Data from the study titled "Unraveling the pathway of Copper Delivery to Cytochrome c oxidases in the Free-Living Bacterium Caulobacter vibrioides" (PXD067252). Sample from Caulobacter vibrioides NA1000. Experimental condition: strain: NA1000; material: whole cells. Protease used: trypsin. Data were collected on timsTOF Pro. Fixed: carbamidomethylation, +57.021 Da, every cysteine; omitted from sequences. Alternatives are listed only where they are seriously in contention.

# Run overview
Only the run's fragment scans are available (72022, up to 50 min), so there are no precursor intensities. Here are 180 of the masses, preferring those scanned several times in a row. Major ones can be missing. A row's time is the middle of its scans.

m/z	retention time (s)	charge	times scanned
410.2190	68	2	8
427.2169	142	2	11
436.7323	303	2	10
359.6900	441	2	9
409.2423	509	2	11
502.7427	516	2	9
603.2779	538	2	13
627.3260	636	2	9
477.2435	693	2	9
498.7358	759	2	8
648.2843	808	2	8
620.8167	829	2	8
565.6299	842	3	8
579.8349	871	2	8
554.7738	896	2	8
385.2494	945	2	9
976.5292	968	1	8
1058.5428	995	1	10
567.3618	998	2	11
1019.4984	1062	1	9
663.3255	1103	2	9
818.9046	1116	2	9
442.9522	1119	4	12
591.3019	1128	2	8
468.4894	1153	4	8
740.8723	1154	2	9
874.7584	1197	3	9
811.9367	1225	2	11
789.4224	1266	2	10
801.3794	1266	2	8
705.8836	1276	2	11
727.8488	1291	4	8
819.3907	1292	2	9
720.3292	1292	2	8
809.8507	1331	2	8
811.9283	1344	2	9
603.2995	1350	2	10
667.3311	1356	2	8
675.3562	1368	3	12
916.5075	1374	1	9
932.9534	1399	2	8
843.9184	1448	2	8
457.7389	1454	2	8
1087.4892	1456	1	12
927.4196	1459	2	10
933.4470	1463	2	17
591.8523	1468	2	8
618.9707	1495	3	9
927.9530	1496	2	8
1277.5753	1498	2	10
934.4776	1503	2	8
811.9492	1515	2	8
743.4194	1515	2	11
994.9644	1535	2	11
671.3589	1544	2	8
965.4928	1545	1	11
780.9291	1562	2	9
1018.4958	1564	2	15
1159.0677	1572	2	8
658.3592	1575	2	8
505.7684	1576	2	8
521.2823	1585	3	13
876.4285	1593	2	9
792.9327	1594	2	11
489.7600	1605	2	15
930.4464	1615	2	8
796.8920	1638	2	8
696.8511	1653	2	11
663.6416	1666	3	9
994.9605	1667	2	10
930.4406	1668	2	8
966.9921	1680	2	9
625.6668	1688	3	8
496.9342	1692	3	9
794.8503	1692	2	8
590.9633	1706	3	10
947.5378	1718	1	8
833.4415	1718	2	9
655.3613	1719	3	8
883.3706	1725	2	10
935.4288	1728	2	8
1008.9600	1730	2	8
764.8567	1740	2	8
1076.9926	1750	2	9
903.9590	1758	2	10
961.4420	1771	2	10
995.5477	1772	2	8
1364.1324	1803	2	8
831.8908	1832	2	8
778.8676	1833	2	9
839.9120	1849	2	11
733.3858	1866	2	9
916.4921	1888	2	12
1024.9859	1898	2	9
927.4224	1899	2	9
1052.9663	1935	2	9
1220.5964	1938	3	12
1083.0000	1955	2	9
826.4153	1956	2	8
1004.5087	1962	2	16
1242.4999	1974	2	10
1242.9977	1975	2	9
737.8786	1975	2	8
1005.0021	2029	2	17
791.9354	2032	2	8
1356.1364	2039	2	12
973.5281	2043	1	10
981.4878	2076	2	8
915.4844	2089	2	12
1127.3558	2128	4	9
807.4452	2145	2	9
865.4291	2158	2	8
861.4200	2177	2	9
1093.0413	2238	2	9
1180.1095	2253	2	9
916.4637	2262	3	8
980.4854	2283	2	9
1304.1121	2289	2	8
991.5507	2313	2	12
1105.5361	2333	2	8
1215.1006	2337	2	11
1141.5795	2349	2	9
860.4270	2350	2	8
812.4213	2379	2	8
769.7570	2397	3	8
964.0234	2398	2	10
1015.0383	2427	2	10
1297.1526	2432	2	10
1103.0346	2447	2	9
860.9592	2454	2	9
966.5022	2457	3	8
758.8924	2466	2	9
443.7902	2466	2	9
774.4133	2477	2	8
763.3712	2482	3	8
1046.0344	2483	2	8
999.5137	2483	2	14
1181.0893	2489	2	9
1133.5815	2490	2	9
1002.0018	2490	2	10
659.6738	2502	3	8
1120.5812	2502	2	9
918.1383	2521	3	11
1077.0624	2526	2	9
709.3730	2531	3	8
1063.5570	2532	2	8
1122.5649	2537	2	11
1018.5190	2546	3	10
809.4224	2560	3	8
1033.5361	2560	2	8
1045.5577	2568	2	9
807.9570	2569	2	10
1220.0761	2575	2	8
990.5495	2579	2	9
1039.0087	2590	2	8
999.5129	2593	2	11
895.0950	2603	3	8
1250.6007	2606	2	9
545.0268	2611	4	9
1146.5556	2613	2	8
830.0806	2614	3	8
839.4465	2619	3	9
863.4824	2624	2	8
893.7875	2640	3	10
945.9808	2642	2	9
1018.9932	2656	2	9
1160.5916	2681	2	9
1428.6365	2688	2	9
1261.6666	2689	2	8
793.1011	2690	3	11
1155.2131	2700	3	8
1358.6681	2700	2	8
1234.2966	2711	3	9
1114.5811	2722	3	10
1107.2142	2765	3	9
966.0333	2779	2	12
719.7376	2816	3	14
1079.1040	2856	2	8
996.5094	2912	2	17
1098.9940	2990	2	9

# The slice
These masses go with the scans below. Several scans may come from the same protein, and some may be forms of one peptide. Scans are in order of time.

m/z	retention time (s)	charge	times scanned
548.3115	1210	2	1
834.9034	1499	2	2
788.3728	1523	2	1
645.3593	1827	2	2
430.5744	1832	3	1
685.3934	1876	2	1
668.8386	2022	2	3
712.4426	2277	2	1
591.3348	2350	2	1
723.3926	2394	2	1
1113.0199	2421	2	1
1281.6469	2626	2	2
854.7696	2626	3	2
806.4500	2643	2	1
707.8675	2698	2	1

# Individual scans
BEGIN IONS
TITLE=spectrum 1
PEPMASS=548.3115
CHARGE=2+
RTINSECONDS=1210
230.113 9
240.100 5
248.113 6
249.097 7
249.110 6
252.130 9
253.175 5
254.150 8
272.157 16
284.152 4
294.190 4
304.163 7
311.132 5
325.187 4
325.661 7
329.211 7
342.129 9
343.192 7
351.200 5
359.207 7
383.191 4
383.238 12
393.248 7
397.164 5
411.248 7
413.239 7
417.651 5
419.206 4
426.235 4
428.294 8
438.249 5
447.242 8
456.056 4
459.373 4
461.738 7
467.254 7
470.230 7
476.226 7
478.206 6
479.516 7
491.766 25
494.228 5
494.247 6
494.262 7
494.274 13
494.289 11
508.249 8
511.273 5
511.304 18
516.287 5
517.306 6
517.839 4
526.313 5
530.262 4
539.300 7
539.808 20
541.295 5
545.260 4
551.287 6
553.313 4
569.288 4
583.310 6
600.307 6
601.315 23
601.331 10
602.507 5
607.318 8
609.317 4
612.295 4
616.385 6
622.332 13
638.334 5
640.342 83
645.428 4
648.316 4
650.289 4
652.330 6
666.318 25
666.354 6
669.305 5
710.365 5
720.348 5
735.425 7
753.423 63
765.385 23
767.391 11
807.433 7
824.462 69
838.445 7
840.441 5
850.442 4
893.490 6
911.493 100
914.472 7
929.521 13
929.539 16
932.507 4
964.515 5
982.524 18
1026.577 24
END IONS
Potential peptides:
  LASALEQHVK (firm)
Protein: Thioredoxin reductase (CCNA_03013, A0A0H3CAI8)
Labelled peaks: 383.238 = y3, 511.304 = y4, 640.342 = y5, 753.423 = y6, 824.462 = y7, 911.493 = y8, 982.524 = y9, 491.766 = y9(2+), 272.157 = b3, 343.192 = b4, 850.442 = b8, 494.274 = y4-17, 622.332 = y5-18, 735.425 = y6-18, 807.433 = y7-17, 893.490 = y8-18, 447.242 = y8-18(2+), 964.515 = y9-18, 254.150 = b3-18, 325.187 = b4-18, 539.300 = precursor-18(2+), 539.808 = precursor-17(2+), 230.113 = internal ASA, 508.249 = internal LEQH

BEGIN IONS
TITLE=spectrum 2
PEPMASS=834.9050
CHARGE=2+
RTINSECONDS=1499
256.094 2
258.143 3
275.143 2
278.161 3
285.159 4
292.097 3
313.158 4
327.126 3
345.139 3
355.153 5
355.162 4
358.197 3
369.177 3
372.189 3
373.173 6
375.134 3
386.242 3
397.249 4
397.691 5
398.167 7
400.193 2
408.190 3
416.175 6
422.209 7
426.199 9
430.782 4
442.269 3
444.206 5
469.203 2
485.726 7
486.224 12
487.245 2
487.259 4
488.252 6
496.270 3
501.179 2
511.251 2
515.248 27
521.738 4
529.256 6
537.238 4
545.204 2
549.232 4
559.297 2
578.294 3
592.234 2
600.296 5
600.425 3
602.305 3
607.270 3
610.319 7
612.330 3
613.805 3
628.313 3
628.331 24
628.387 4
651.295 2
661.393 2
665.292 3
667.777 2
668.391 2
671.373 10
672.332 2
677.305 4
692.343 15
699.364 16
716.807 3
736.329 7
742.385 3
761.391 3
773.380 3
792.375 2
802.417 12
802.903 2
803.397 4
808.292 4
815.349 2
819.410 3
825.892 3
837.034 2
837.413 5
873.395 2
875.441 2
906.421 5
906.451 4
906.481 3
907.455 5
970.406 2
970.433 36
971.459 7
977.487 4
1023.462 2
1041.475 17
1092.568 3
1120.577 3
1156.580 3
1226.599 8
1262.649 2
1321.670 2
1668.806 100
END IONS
Potential peptides:
  DAVSAALAPHAQDGM(ox)AK (firm)
Protein: Methyltransferase (CCNA_03610, A0A0H3CDJ7)
Labelled peaks: 422.209 = y4, 537.238 = y5, 665.292 = y6, 736.329 = y7, 873.395 = y8, 970.433 = y9, 485.726 = y9(2+), 1041.475 = y10, 692.343 = y14(2+), 373.173 = b4, 444.206 = b5, 515.248 = b6, 628.331 = b7, 699.364 = b8, 672.332 = y7-64, 906.451 = y9-64, 977.487 = y10-64, 1023.462 = y10-18, 355.162 = b4-18, 426.199 = b5-18, 610.319 = b7-18, 258.143 = a3, 671.373 = a8, 802.903 = precursor-64(2+), 825.892 = precursor-18(2+), 1668.806 = precursor

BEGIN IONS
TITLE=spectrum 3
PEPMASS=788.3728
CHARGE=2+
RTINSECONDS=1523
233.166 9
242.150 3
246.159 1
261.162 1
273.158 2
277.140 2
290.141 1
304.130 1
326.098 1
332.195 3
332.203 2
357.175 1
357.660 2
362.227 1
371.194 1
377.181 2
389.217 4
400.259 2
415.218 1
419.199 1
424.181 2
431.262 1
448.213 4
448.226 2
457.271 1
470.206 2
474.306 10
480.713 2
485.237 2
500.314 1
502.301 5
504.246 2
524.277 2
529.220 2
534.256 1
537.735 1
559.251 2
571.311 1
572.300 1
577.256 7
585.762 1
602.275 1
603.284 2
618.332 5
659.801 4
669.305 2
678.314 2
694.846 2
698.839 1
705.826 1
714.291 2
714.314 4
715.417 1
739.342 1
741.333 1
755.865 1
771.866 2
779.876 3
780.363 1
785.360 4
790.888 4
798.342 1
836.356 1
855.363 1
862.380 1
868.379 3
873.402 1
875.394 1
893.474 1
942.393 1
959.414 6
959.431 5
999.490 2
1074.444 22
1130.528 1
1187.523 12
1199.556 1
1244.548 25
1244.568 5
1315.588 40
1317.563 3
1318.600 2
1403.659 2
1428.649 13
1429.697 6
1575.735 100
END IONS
Potential peptides:
  FIAGIDSSAHEASDR (firm)
Protein: Dihydropteroate synthase (CCNA_03332, A0A0H3CCU6)
Labelled peaks: 290.141 = y2, 377.181 = y3, 448.213 = y4, 577.256 = y5, 714.314 = y6, 785.360 = y7, 959.414 = y9, 1074.444 = y10, 537.735 = y10(2+), 1187.523 = y11, 1244.548 = y12, 1315.588 = y13, 1428.649 = y14, 261.162 = b2, 332.195 = b3, 389.217 = b4, 502.301 = b5, 999.490 = b10, 1199.556 = b12, 559.251 = y5-18, 855.363 = y8-17, 942.393 = y9-17, 529.220 = y10-17(2+), 585.762 = y11-17(2+), 705.826 = y14-18(2+), 233.166 = a2, 474.306 = a5, 1575.735 = precursor, 242.150 = internal IAG, 357.175 = internal AGID

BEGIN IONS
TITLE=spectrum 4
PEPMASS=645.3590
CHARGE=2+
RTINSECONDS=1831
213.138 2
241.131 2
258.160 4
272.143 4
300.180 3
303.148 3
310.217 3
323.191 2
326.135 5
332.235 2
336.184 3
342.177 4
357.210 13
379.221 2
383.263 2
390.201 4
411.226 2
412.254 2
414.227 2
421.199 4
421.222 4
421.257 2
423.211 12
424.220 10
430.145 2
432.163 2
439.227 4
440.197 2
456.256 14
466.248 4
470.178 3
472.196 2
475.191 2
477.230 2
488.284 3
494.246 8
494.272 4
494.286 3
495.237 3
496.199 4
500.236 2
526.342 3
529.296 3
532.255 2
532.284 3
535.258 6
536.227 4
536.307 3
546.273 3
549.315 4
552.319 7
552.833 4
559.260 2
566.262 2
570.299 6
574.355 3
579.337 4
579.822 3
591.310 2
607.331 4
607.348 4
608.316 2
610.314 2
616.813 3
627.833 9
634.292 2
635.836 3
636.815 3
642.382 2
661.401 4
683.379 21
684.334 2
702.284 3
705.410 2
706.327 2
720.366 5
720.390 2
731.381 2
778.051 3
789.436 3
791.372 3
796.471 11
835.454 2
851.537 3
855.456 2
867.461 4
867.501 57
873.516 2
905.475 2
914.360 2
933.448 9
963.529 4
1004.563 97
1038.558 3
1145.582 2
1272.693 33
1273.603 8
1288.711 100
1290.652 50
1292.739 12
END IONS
Potential peptides:
  WVHAILNPPSR (firm)
Protein: DUF3052 domain-containing protein (CCNA_02657, A0A0H3CB58)
Labelled peaks: 456.256 = y4, 570.299 = y5, 683.379 = y6, 796.471 = y7, 867.501 = y8, 1004.563 = y9, 552.319 = y10(2+), 423.211 = b3, 494.246 = b4, 607.331 = b5, 342.177 = y3-17, 439.227 = y4-17, 494.272 = y9-17(2+), 258.160 = a2, 579.337 = a5, 412.254 = internal AILN, 421.257 = internal VHAI

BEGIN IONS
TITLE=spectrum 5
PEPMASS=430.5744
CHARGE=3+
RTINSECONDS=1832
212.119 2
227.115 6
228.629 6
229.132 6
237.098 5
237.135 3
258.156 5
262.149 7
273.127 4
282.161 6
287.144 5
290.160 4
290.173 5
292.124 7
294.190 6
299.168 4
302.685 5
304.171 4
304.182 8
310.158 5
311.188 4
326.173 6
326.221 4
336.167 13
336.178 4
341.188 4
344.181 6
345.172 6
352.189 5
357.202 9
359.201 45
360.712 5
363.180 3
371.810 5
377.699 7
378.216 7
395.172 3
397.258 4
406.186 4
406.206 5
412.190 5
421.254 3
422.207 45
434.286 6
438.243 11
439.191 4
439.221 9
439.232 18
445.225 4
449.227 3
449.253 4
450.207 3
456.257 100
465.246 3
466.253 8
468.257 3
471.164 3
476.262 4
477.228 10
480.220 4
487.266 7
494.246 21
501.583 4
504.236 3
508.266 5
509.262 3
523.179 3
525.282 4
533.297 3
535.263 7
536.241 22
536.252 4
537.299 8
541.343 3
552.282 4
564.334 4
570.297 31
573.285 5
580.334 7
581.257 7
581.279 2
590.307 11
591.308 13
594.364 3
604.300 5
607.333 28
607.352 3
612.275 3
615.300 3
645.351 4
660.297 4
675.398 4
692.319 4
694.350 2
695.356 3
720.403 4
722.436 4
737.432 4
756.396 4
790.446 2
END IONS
The same neutral mass as scan 4, in a different charge state and at about the same time. Recurring here: scan 4's b4, b5, y4 and y5.
Potential peptides:
  WVHAILNPPSR (firm)
Protein: DUF3052 domain-containing protein (CCNA_02657, A0A0H3CB58)
Labelled peaks: 262.149 = y2, 359.201 = y3, 456.257 = y4, 228.629 = y4(2+), 570.297 = y5, 494.246 = b4, 607.333 = b5, 304.171 = b5(2+), 720.403 = b6, 360.712 = b6(2+), 466.253 = b8(2+), 341.188 = y3-18, 438.243 = y4-18, 439.232 = y4-17, 552.282 = y5-18, 258.156 = a2, 645.351 = precursor(2+), 421.254 = internal VHAI

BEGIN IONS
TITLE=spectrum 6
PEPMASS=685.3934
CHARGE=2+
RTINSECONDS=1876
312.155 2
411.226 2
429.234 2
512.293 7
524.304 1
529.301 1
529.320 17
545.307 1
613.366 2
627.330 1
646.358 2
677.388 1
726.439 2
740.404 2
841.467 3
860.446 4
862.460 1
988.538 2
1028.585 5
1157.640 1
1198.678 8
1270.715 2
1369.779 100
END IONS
Potential peptides:
  VIESLALDPTRR (firm)
Protein: Uncharacterized protein CC_0952 (CC_0952, Q45979)
Labelled peaks: 529.320 = y4, 1028.585 = y9, 1157.640 = y10, 1270.715 = y11, 429.234 = b4, 726.439 = b7, 841.467 = b8, 512.293 = y4-17, 740.404 = y6-17, 411.226 = b4-18, 524.304 = b5-18, 1369.779 = precursor
Further peaks fit a co-eluting peptide: GDPLKDVTELQR (2+, m/z 685.87): 545.307 = y4, 860.446 = y7, 988.538 = y8, 1198.678 = y10

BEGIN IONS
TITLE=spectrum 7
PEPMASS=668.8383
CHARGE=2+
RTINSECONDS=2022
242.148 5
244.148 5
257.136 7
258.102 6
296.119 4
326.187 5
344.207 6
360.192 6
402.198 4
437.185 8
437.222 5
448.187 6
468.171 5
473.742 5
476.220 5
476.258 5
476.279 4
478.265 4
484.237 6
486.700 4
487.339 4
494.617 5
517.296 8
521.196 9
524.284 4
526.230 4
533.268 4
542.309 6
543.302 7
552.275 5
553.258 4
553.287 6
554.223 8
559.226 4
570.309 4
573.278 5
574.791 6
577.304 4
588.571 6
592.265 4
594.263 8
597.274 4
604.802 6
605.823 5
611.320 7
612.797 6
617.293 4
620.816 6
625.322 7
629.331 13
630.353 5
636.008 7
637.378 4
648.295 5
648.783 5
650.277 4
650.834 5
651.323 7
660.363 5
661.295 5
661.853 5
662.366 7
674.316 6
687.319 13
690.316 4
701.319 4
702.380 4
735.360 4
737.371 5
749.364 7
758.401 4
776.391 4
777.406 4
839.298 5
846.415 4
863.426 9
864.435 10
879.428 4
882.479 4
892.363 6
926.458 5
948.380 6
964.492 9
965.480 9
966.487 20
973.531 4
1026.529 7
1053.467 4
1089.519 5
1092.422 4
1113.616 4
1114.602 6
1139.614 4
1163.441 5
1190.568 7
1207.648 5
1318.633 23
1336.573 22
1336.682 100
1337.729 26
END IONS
Potential peptides:
  AGIMTSFSPAAQR (good)
Protein: Sensor protein FixL (fixL, A0A0H3C7U2)
Labelled peaks: 542.309 = y5, 629.331 = y6, 776.391 = y7, 863.426 = y8, 964.492 = y9, 604.802 = y11(2+), 242.148 = b3, 611.320 = y6-18, 758.401 = y7-18, 846.415 = y8-17, 473.742 = y9-18(2+), 1190.568 = y11-18, 690.316 = b7-18

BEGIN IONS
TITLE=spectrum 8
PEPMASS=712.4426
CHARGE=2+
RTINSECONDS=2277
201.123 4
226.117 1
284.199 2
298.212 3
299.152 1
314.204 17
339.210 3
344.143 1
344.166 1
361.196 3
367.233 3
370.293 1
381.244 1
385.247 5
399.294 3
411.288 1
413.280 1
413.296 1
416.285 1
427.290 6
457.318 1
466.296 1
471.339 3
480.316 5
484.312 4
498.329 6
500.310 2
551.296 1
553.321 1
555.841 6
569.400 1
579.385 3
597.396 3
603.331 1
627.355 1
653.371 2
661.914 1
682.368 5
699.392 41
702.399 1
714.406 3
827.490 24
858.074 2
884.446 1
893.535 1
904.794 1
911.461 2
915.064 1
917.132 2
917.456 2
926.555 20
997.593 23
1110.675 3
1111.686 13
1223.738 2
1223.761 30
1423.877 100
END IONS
Potential peptides:
  TVLLAVKPQIWR (firm)
Protein: Pyrroline-5-carboxylate reductase (proC, A0A0H3C3Y5)
Labelled peaks: 361.196 = y2, 699.392 = y5, 827.490 = y6, 926.555 = y7, 997.593 = y8, 1110.675 = y9, 555.841 = y9(2+), 1223.761 = y10, 661.914 = y11(2+), 201.123 = b2, 314.204 = b3, 427.290 = b4, 498.329 = b5, 597.396 = b6, 682.368 = y5-17, 480.316 = b5-18, 579.385 = b6-18, 399.294 = a4, 569.400 = a6, 1423.877 = precursor, 226.117 = internal PQ, 284.199 = internal LAV, 298.212 = internal LLA

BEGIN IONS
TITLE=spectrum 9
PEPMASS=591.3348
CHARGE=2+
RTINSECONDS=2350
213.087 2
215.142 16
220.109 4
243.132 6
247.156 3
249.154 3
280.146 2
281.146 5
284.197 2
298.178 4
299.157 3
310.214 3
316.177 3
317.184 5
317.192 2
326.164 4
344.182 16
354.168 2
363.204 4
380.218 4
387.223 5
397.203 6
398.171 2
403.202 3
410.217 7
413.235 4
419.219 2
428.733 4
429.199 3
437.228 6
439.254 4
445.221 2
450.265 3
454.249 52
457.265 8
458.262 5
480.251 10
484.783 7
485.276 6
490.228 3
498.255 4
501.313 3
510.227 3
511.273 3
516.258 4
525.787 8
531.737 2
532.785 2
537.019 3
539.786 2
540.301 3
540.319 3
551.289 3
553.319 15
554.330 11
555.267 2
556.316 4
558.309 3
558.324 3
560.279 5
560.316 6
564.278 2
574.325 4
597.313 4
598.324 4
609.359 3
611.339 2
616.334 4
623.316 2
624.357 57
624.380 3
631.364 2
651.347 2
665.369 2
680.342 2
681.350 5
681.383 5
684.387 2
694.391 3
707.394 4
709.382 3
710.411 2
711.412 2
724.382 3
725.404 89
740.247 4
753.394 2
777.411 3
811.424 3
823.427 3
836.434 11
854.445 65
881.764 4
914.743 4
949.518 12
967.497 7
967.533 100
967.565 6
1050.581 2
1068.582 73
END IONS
Potential peptides:
  ITLETAVHAAR (firm)
Protein: Host cell attachment protein (CCNA_02604, A0A0H3CAZ2)
Labelled peaks: 317.192 = y3, 454.249 = y4, 553.319 = y5, 624.357 = y6, 725.404 = y7, 363.204 = y7(2+), 854.445 = y8, 967.533 = y9, 1068.582 = y10, 215.142 = b2, 457.265 = b4, 558.309 = b5, 437.228 = y4-17, 707.394 = y7-18, 836.434 = y8-18, 419.219 = y8-17(2+), 949.518 = y9-18, 1050.581 = y10-18, 525.787 = y10-18(2+), 310.214 = b3-18, 439.254 = b4-18, 540.301 = b5-18, 611.339 = b6-18, 710.411 = b7-18, 243.132 = internal LE, 344.182 = internal TLE

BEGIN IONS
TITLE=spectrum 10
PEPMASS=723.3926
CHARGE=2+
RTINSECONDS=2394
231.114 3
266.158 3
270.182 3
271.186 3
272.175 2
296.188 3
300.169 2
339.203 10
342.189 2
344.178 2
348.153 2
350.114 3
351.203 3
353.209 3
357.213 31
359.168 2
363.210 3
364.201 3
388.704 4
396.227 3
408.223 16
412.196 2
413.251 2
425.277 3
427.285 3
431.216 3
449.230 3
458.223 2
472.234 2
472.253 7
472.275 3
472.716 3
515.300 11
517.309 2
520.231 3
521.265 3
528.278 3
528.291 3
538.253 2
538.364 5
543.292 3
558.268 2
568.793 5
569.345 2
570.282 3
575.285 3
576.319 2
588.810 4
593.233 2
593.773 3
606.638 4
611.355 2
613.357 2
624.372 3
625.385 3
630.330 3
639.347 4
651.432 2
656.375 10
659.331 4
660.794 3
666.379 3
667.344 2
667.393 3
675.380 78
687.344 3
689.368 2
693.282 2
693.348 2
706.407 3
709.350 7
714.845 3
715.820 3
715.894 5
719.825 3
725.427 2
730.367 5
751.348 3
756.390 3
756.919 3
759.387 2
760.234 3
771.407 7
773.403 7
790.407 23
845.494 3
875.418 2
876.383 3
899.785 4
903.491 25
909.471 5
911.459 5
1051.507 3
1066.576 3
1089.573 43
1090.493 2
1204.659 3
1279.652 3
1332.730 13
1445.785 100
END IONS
Potential peptides:
  DKIWLDPGIGFGK (firm)
Protein: Dihydropteroate synthase (CCNA_03332, A0A0H3CCU6)
Labelled peaks: 351.203 = y3, 408.223 = y4, 675.380 = y7, 790.407 = y8, 903.491 = y9, 1089.573 = y10, 357.213 = b3, 543.292 = b4, 656.375 = b5, 771.407 = b6, 339.203 = b3-18, 639.347 = b5-17, 515.300 = a4, 1445.785 = precursor, 413.251 = internal IWL, 472.253 = internal PGIGF, 528.278 = internal IWLD

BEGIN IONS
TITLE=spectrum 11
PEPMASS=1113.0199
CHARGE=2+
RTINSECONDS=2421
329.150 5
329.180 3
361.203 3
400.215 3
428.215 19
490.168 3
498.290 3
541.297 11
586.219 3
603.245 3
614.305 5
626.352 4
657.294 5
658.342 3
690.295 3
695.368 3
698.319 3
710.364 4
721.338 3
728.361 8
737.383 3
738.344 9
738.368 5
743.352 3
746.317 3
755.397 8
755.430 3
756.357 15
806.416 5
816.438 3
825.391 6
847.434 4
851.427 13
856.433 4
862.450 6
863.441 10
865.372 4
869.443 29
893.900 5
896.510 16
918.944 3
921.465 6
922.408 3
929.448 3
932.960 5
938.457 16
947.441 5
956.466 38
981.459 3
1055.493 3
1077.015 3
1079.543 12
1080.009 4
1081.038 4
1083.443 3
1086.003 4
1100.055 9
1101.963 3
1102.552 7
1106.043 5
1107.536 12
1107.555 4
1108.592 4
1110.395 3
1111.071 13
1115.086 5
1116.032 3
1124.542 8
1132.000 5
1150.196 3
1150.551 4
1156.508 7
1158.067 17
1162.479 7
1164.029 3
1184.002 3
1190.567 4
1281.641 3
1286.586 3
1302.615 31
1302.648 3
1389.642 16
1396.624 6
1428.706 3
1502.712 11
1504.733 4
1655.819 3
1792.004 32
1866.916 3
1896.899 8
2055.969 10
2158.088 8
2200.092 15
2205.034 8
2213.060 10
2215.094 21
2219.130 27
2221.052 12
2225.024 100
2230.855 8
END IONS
Potential peptides:
  AGEAVLDVGCGSGATTFEAAWR (tentative)
Protein: Methyltransferase (CCNA_03610, A0A0H3CDJ7), if the peptide is right
Labelled peaks: 361.203 = y2, 1896.899 = y18, 329.150 = b4, 428.215 = b5, 541.297 = b6, 755.397 = b8, 614.305 = y5-18, 698.319 = y13-18(2+), 737.383 = b8-18

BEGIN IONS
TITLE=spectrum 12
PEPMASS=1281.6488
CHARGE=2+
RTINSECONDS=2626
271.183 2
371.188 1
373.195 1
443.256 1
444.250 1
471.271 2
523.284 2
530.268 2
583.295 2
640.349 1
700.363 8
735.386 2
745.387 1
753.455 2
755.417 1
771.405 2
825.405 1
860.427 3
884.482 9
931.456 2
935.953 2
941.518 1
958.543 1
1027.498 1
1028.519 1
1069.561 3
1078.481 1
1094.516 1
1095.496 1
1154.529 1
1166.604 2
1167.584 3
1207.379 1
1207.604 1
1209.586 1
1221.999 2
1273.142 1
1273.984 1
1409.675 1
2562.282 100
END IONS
Potential peptides:
  VMPTTAVAIGQGAASLYADDAEALAR (good)
Protein: Pyrroline-5-carboxylate reductase (proC, A0A0H3C3Y5)
Labelled peaks: 745.387 = y7, 860.427 = y8, 931.456 = y9, 1094.516 = y10, 1207.604 = y11, 1166.604 = y24(2+), 530.268 = b5, 700.363 = b7, 771.405 = b8, 884.482 = b9, 941.518 = b10, 1069.561 = b11, 583.295 = b6-18, 1273.142 = precursor-17(2+)

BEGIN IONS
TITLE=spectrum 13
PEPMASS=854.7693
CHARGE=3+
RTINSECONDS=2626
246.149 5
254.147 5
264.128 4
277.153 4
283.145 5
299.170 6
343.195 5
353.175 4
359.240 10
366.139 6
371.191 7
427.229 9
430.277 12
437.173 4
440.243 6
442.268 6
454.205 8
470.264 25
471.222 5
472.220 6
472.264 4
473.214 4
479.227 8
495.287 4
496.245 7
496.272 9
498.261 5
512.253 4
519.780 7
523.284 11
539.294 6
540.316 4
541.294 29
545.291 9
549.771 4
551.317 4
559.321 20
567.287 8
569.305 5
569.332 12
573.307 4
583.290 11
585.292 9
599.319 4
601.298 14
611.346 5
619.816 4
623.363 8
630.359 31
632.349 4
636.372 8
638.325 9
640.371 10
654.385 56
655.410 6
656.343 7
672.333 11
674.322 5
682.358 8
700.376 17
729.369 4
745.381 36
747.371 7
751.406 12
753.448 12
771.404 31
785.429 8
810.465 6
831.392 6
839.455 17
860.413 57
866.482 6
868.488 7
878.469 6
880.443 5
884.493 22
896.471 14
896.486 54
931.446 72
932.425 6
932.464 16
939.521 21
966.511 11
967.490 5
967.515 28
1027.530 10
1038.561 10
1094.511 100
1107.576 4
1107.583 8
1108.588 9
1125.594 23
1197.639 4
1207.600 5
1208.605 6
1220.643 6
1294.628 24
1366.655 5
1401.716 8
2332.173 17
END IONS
Same neutral mass as scan 12, in a different charge state and at about the same time. Shared peaks include scan 12's b7, b8, b9, y7, y8, y9, y10 and y11.
Potential peptides:
  VMPTTAVAIGQGAASLYADDAEALAR (firm)
Protein: Pyrroline-5-carboxylate reductase (proC, A0A0H3C3Y5)
Labelled peaks: 359.240 = y3, 430.277 = y4, 559.321 = y5, 630.359 = y6, 745.381 = y7, 860.413 = y8, 931.446 = y9, 1094.511 = y10, 1207.600 = y11, 1294.628 = y12, 747.371 = y15(2+), 2332.173 = y24, 601.298 = b6, 700.376 = b7, 771.404 = b8, 884.493 = b9, 1197.639 = b13, 674.322 = y13-18(2+), 831.392 = y17-17(2+), 512.253 = b5-18, 583.290 = b6-18, 682.358 = b7-18, 866.482 = b9-18, 1108.588 = b12-18, 573.307 = a6, 277.153 = internal LY, 299.170 = internal IGQ, 343.195 = internal TAVA, 371.191 = internal PTTA, 470.264 = internal PTTAV, 541.294 = internal PTTAVA, 1208.605 = y11 M+1

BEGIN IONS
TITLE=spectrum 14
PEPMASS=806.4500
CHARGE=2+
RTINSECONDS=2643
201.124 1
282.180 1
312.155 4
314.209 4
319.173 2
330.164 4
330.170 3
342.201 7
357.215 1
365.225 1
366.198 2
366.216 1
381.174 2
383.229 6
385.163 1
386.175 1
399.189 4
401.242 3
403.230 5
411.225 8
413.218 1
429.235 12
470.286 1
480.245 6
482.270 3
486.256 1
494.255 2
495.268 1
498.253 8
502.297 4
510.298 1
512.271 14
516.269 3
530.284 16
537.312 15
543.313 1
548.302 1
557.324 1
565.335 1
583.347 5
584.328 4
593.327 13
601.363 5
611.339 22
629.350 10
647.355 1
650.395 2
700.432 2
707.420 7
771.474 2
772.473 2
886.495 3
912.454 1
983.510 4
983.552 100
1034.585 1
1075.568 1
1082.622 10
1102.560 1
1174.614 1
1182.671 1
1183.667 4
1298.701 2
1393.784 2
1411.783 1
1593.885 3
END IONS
Potential peptides:
  SILDTVPDAVVVIDR (firm)
Protein: Sensor protein FixL (fixL, A0A0H3C7U2)
Labelled peaks: 403.230 = y3, 502.297 = y4, 601.363 = y5, 700.432 = y6, 771.474 = y7, 886.495 = y8, 983.552 = y9, 1082.622 = y10, 1183.667 = y11, 1298.701 = y12, 1411.783 = y13, 201.124 = b2, 314.209 = b3, 429.235 = b4, 530.284 = b5, 629.350 = b6, 912.454 = b9, 583.347 = y5-18, 1393.784 = y13-18, 411.225 = b4-18, 512.271 = b5-18, 611.339 = b6-18, 401.242 = a4, 312.155 = internal VPD, 330.164 = internal LDT, 342.201 = internal ILD

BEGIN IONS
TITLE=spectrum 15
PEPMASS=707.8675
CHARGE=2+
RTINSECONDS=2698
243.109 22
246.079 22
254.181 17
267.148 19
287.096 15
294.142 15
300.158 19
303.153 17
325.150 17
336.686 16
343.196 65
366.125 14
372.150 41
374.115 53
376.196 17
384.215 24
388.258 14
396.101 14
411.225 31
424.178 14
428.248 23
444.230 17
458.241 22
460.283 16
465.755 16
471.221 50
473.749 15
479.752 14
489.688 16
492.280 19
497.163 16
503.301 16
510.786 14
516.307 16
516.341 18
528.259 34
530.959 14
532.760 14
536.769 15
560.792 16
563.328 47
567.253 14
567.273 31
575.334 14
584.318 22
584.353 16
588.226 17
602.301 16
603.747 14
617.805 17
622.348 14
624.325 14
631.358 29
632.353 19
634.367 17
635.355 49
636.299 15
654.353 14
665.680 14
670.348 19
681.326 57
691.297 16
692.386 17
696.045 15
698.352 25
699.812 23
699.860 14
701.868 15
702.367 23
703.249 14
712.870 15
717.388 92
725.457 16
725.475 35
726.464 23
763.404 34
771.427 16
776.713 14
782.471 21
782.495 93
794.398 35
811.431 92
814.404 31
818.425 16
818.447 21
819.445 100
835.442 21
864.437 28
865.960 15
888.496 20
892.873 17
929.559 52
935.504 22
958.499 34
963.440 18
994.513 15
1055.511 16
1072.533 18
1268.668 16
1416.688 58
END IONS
Potential peptides: unidentified

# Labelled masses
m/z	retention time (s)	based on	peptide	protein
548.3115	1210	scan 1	LASALEQHVK	Thioredoxin reductase (A0A0H3CAI8)
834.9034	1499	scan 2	DAVSAALAPHAQDGM(ox)AK	Methyltransferase (A0A0H3CDJ7)
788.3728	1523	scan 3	FIAGIDSSAHEASDR	Dihydropteroate synthase (A0A0H3CCU6)
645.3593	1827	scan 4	WVHAILNPPSR	DUF3052 domain-containing protein (A0A0H3CB58)
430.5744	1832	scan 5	WVHAILNPPSR	DUF3052 domain-containing protein (A0A0H3CB58)
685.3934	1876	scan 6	VIESLALDPTRR	CC_0952
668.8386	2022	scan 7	AGIMTSFSPAAQR	fixL
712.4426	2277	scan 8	TVLLAVKPQIWR	proC
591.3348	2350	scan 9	ITLETAVHAAR	Host cell attachment protein (A0A0H3CAZ2)
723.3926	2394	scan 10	DKIWLDPGIGFGK	Dihydropteroate synthase (A0A0H3CCU6)
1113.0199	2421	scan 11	AGEAVLDVGCGSGATTFEAAWR (uncertain)	Methyltransferase (A0A0H3CDJ7), if the peptide is right
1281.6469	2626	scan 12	VMPTTAVAIGQGAASLYADDAEALAR	proC
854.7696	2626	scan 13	VMPTTAVAIGQGAASLYADDAEALAR	proC
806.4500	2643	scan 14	SILDTVPDAVVVIDR	fixL
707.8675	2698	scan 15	unknown	-

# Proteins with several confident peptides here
- Scans 3 and 10: 2 peptides of Dihydropteroate synthase (CCNA_03332, A0A0H3CCU6). These scans cover residues 173-185 and 216-230 of its 274 residues.
- Scans 7 and 14: 2 peptides of Sensor protein FixL (fixL, A0A0H3C7U2). These scans cover residues 127-154 of its 495 residues.
- Scans 8, 12 and 13: 2 peptides of Pyrroline-5-carboxylate reductase (proC, A0A0H3C3Y5). These scans cover residues 60-71 and 111-136 of its 260 residues.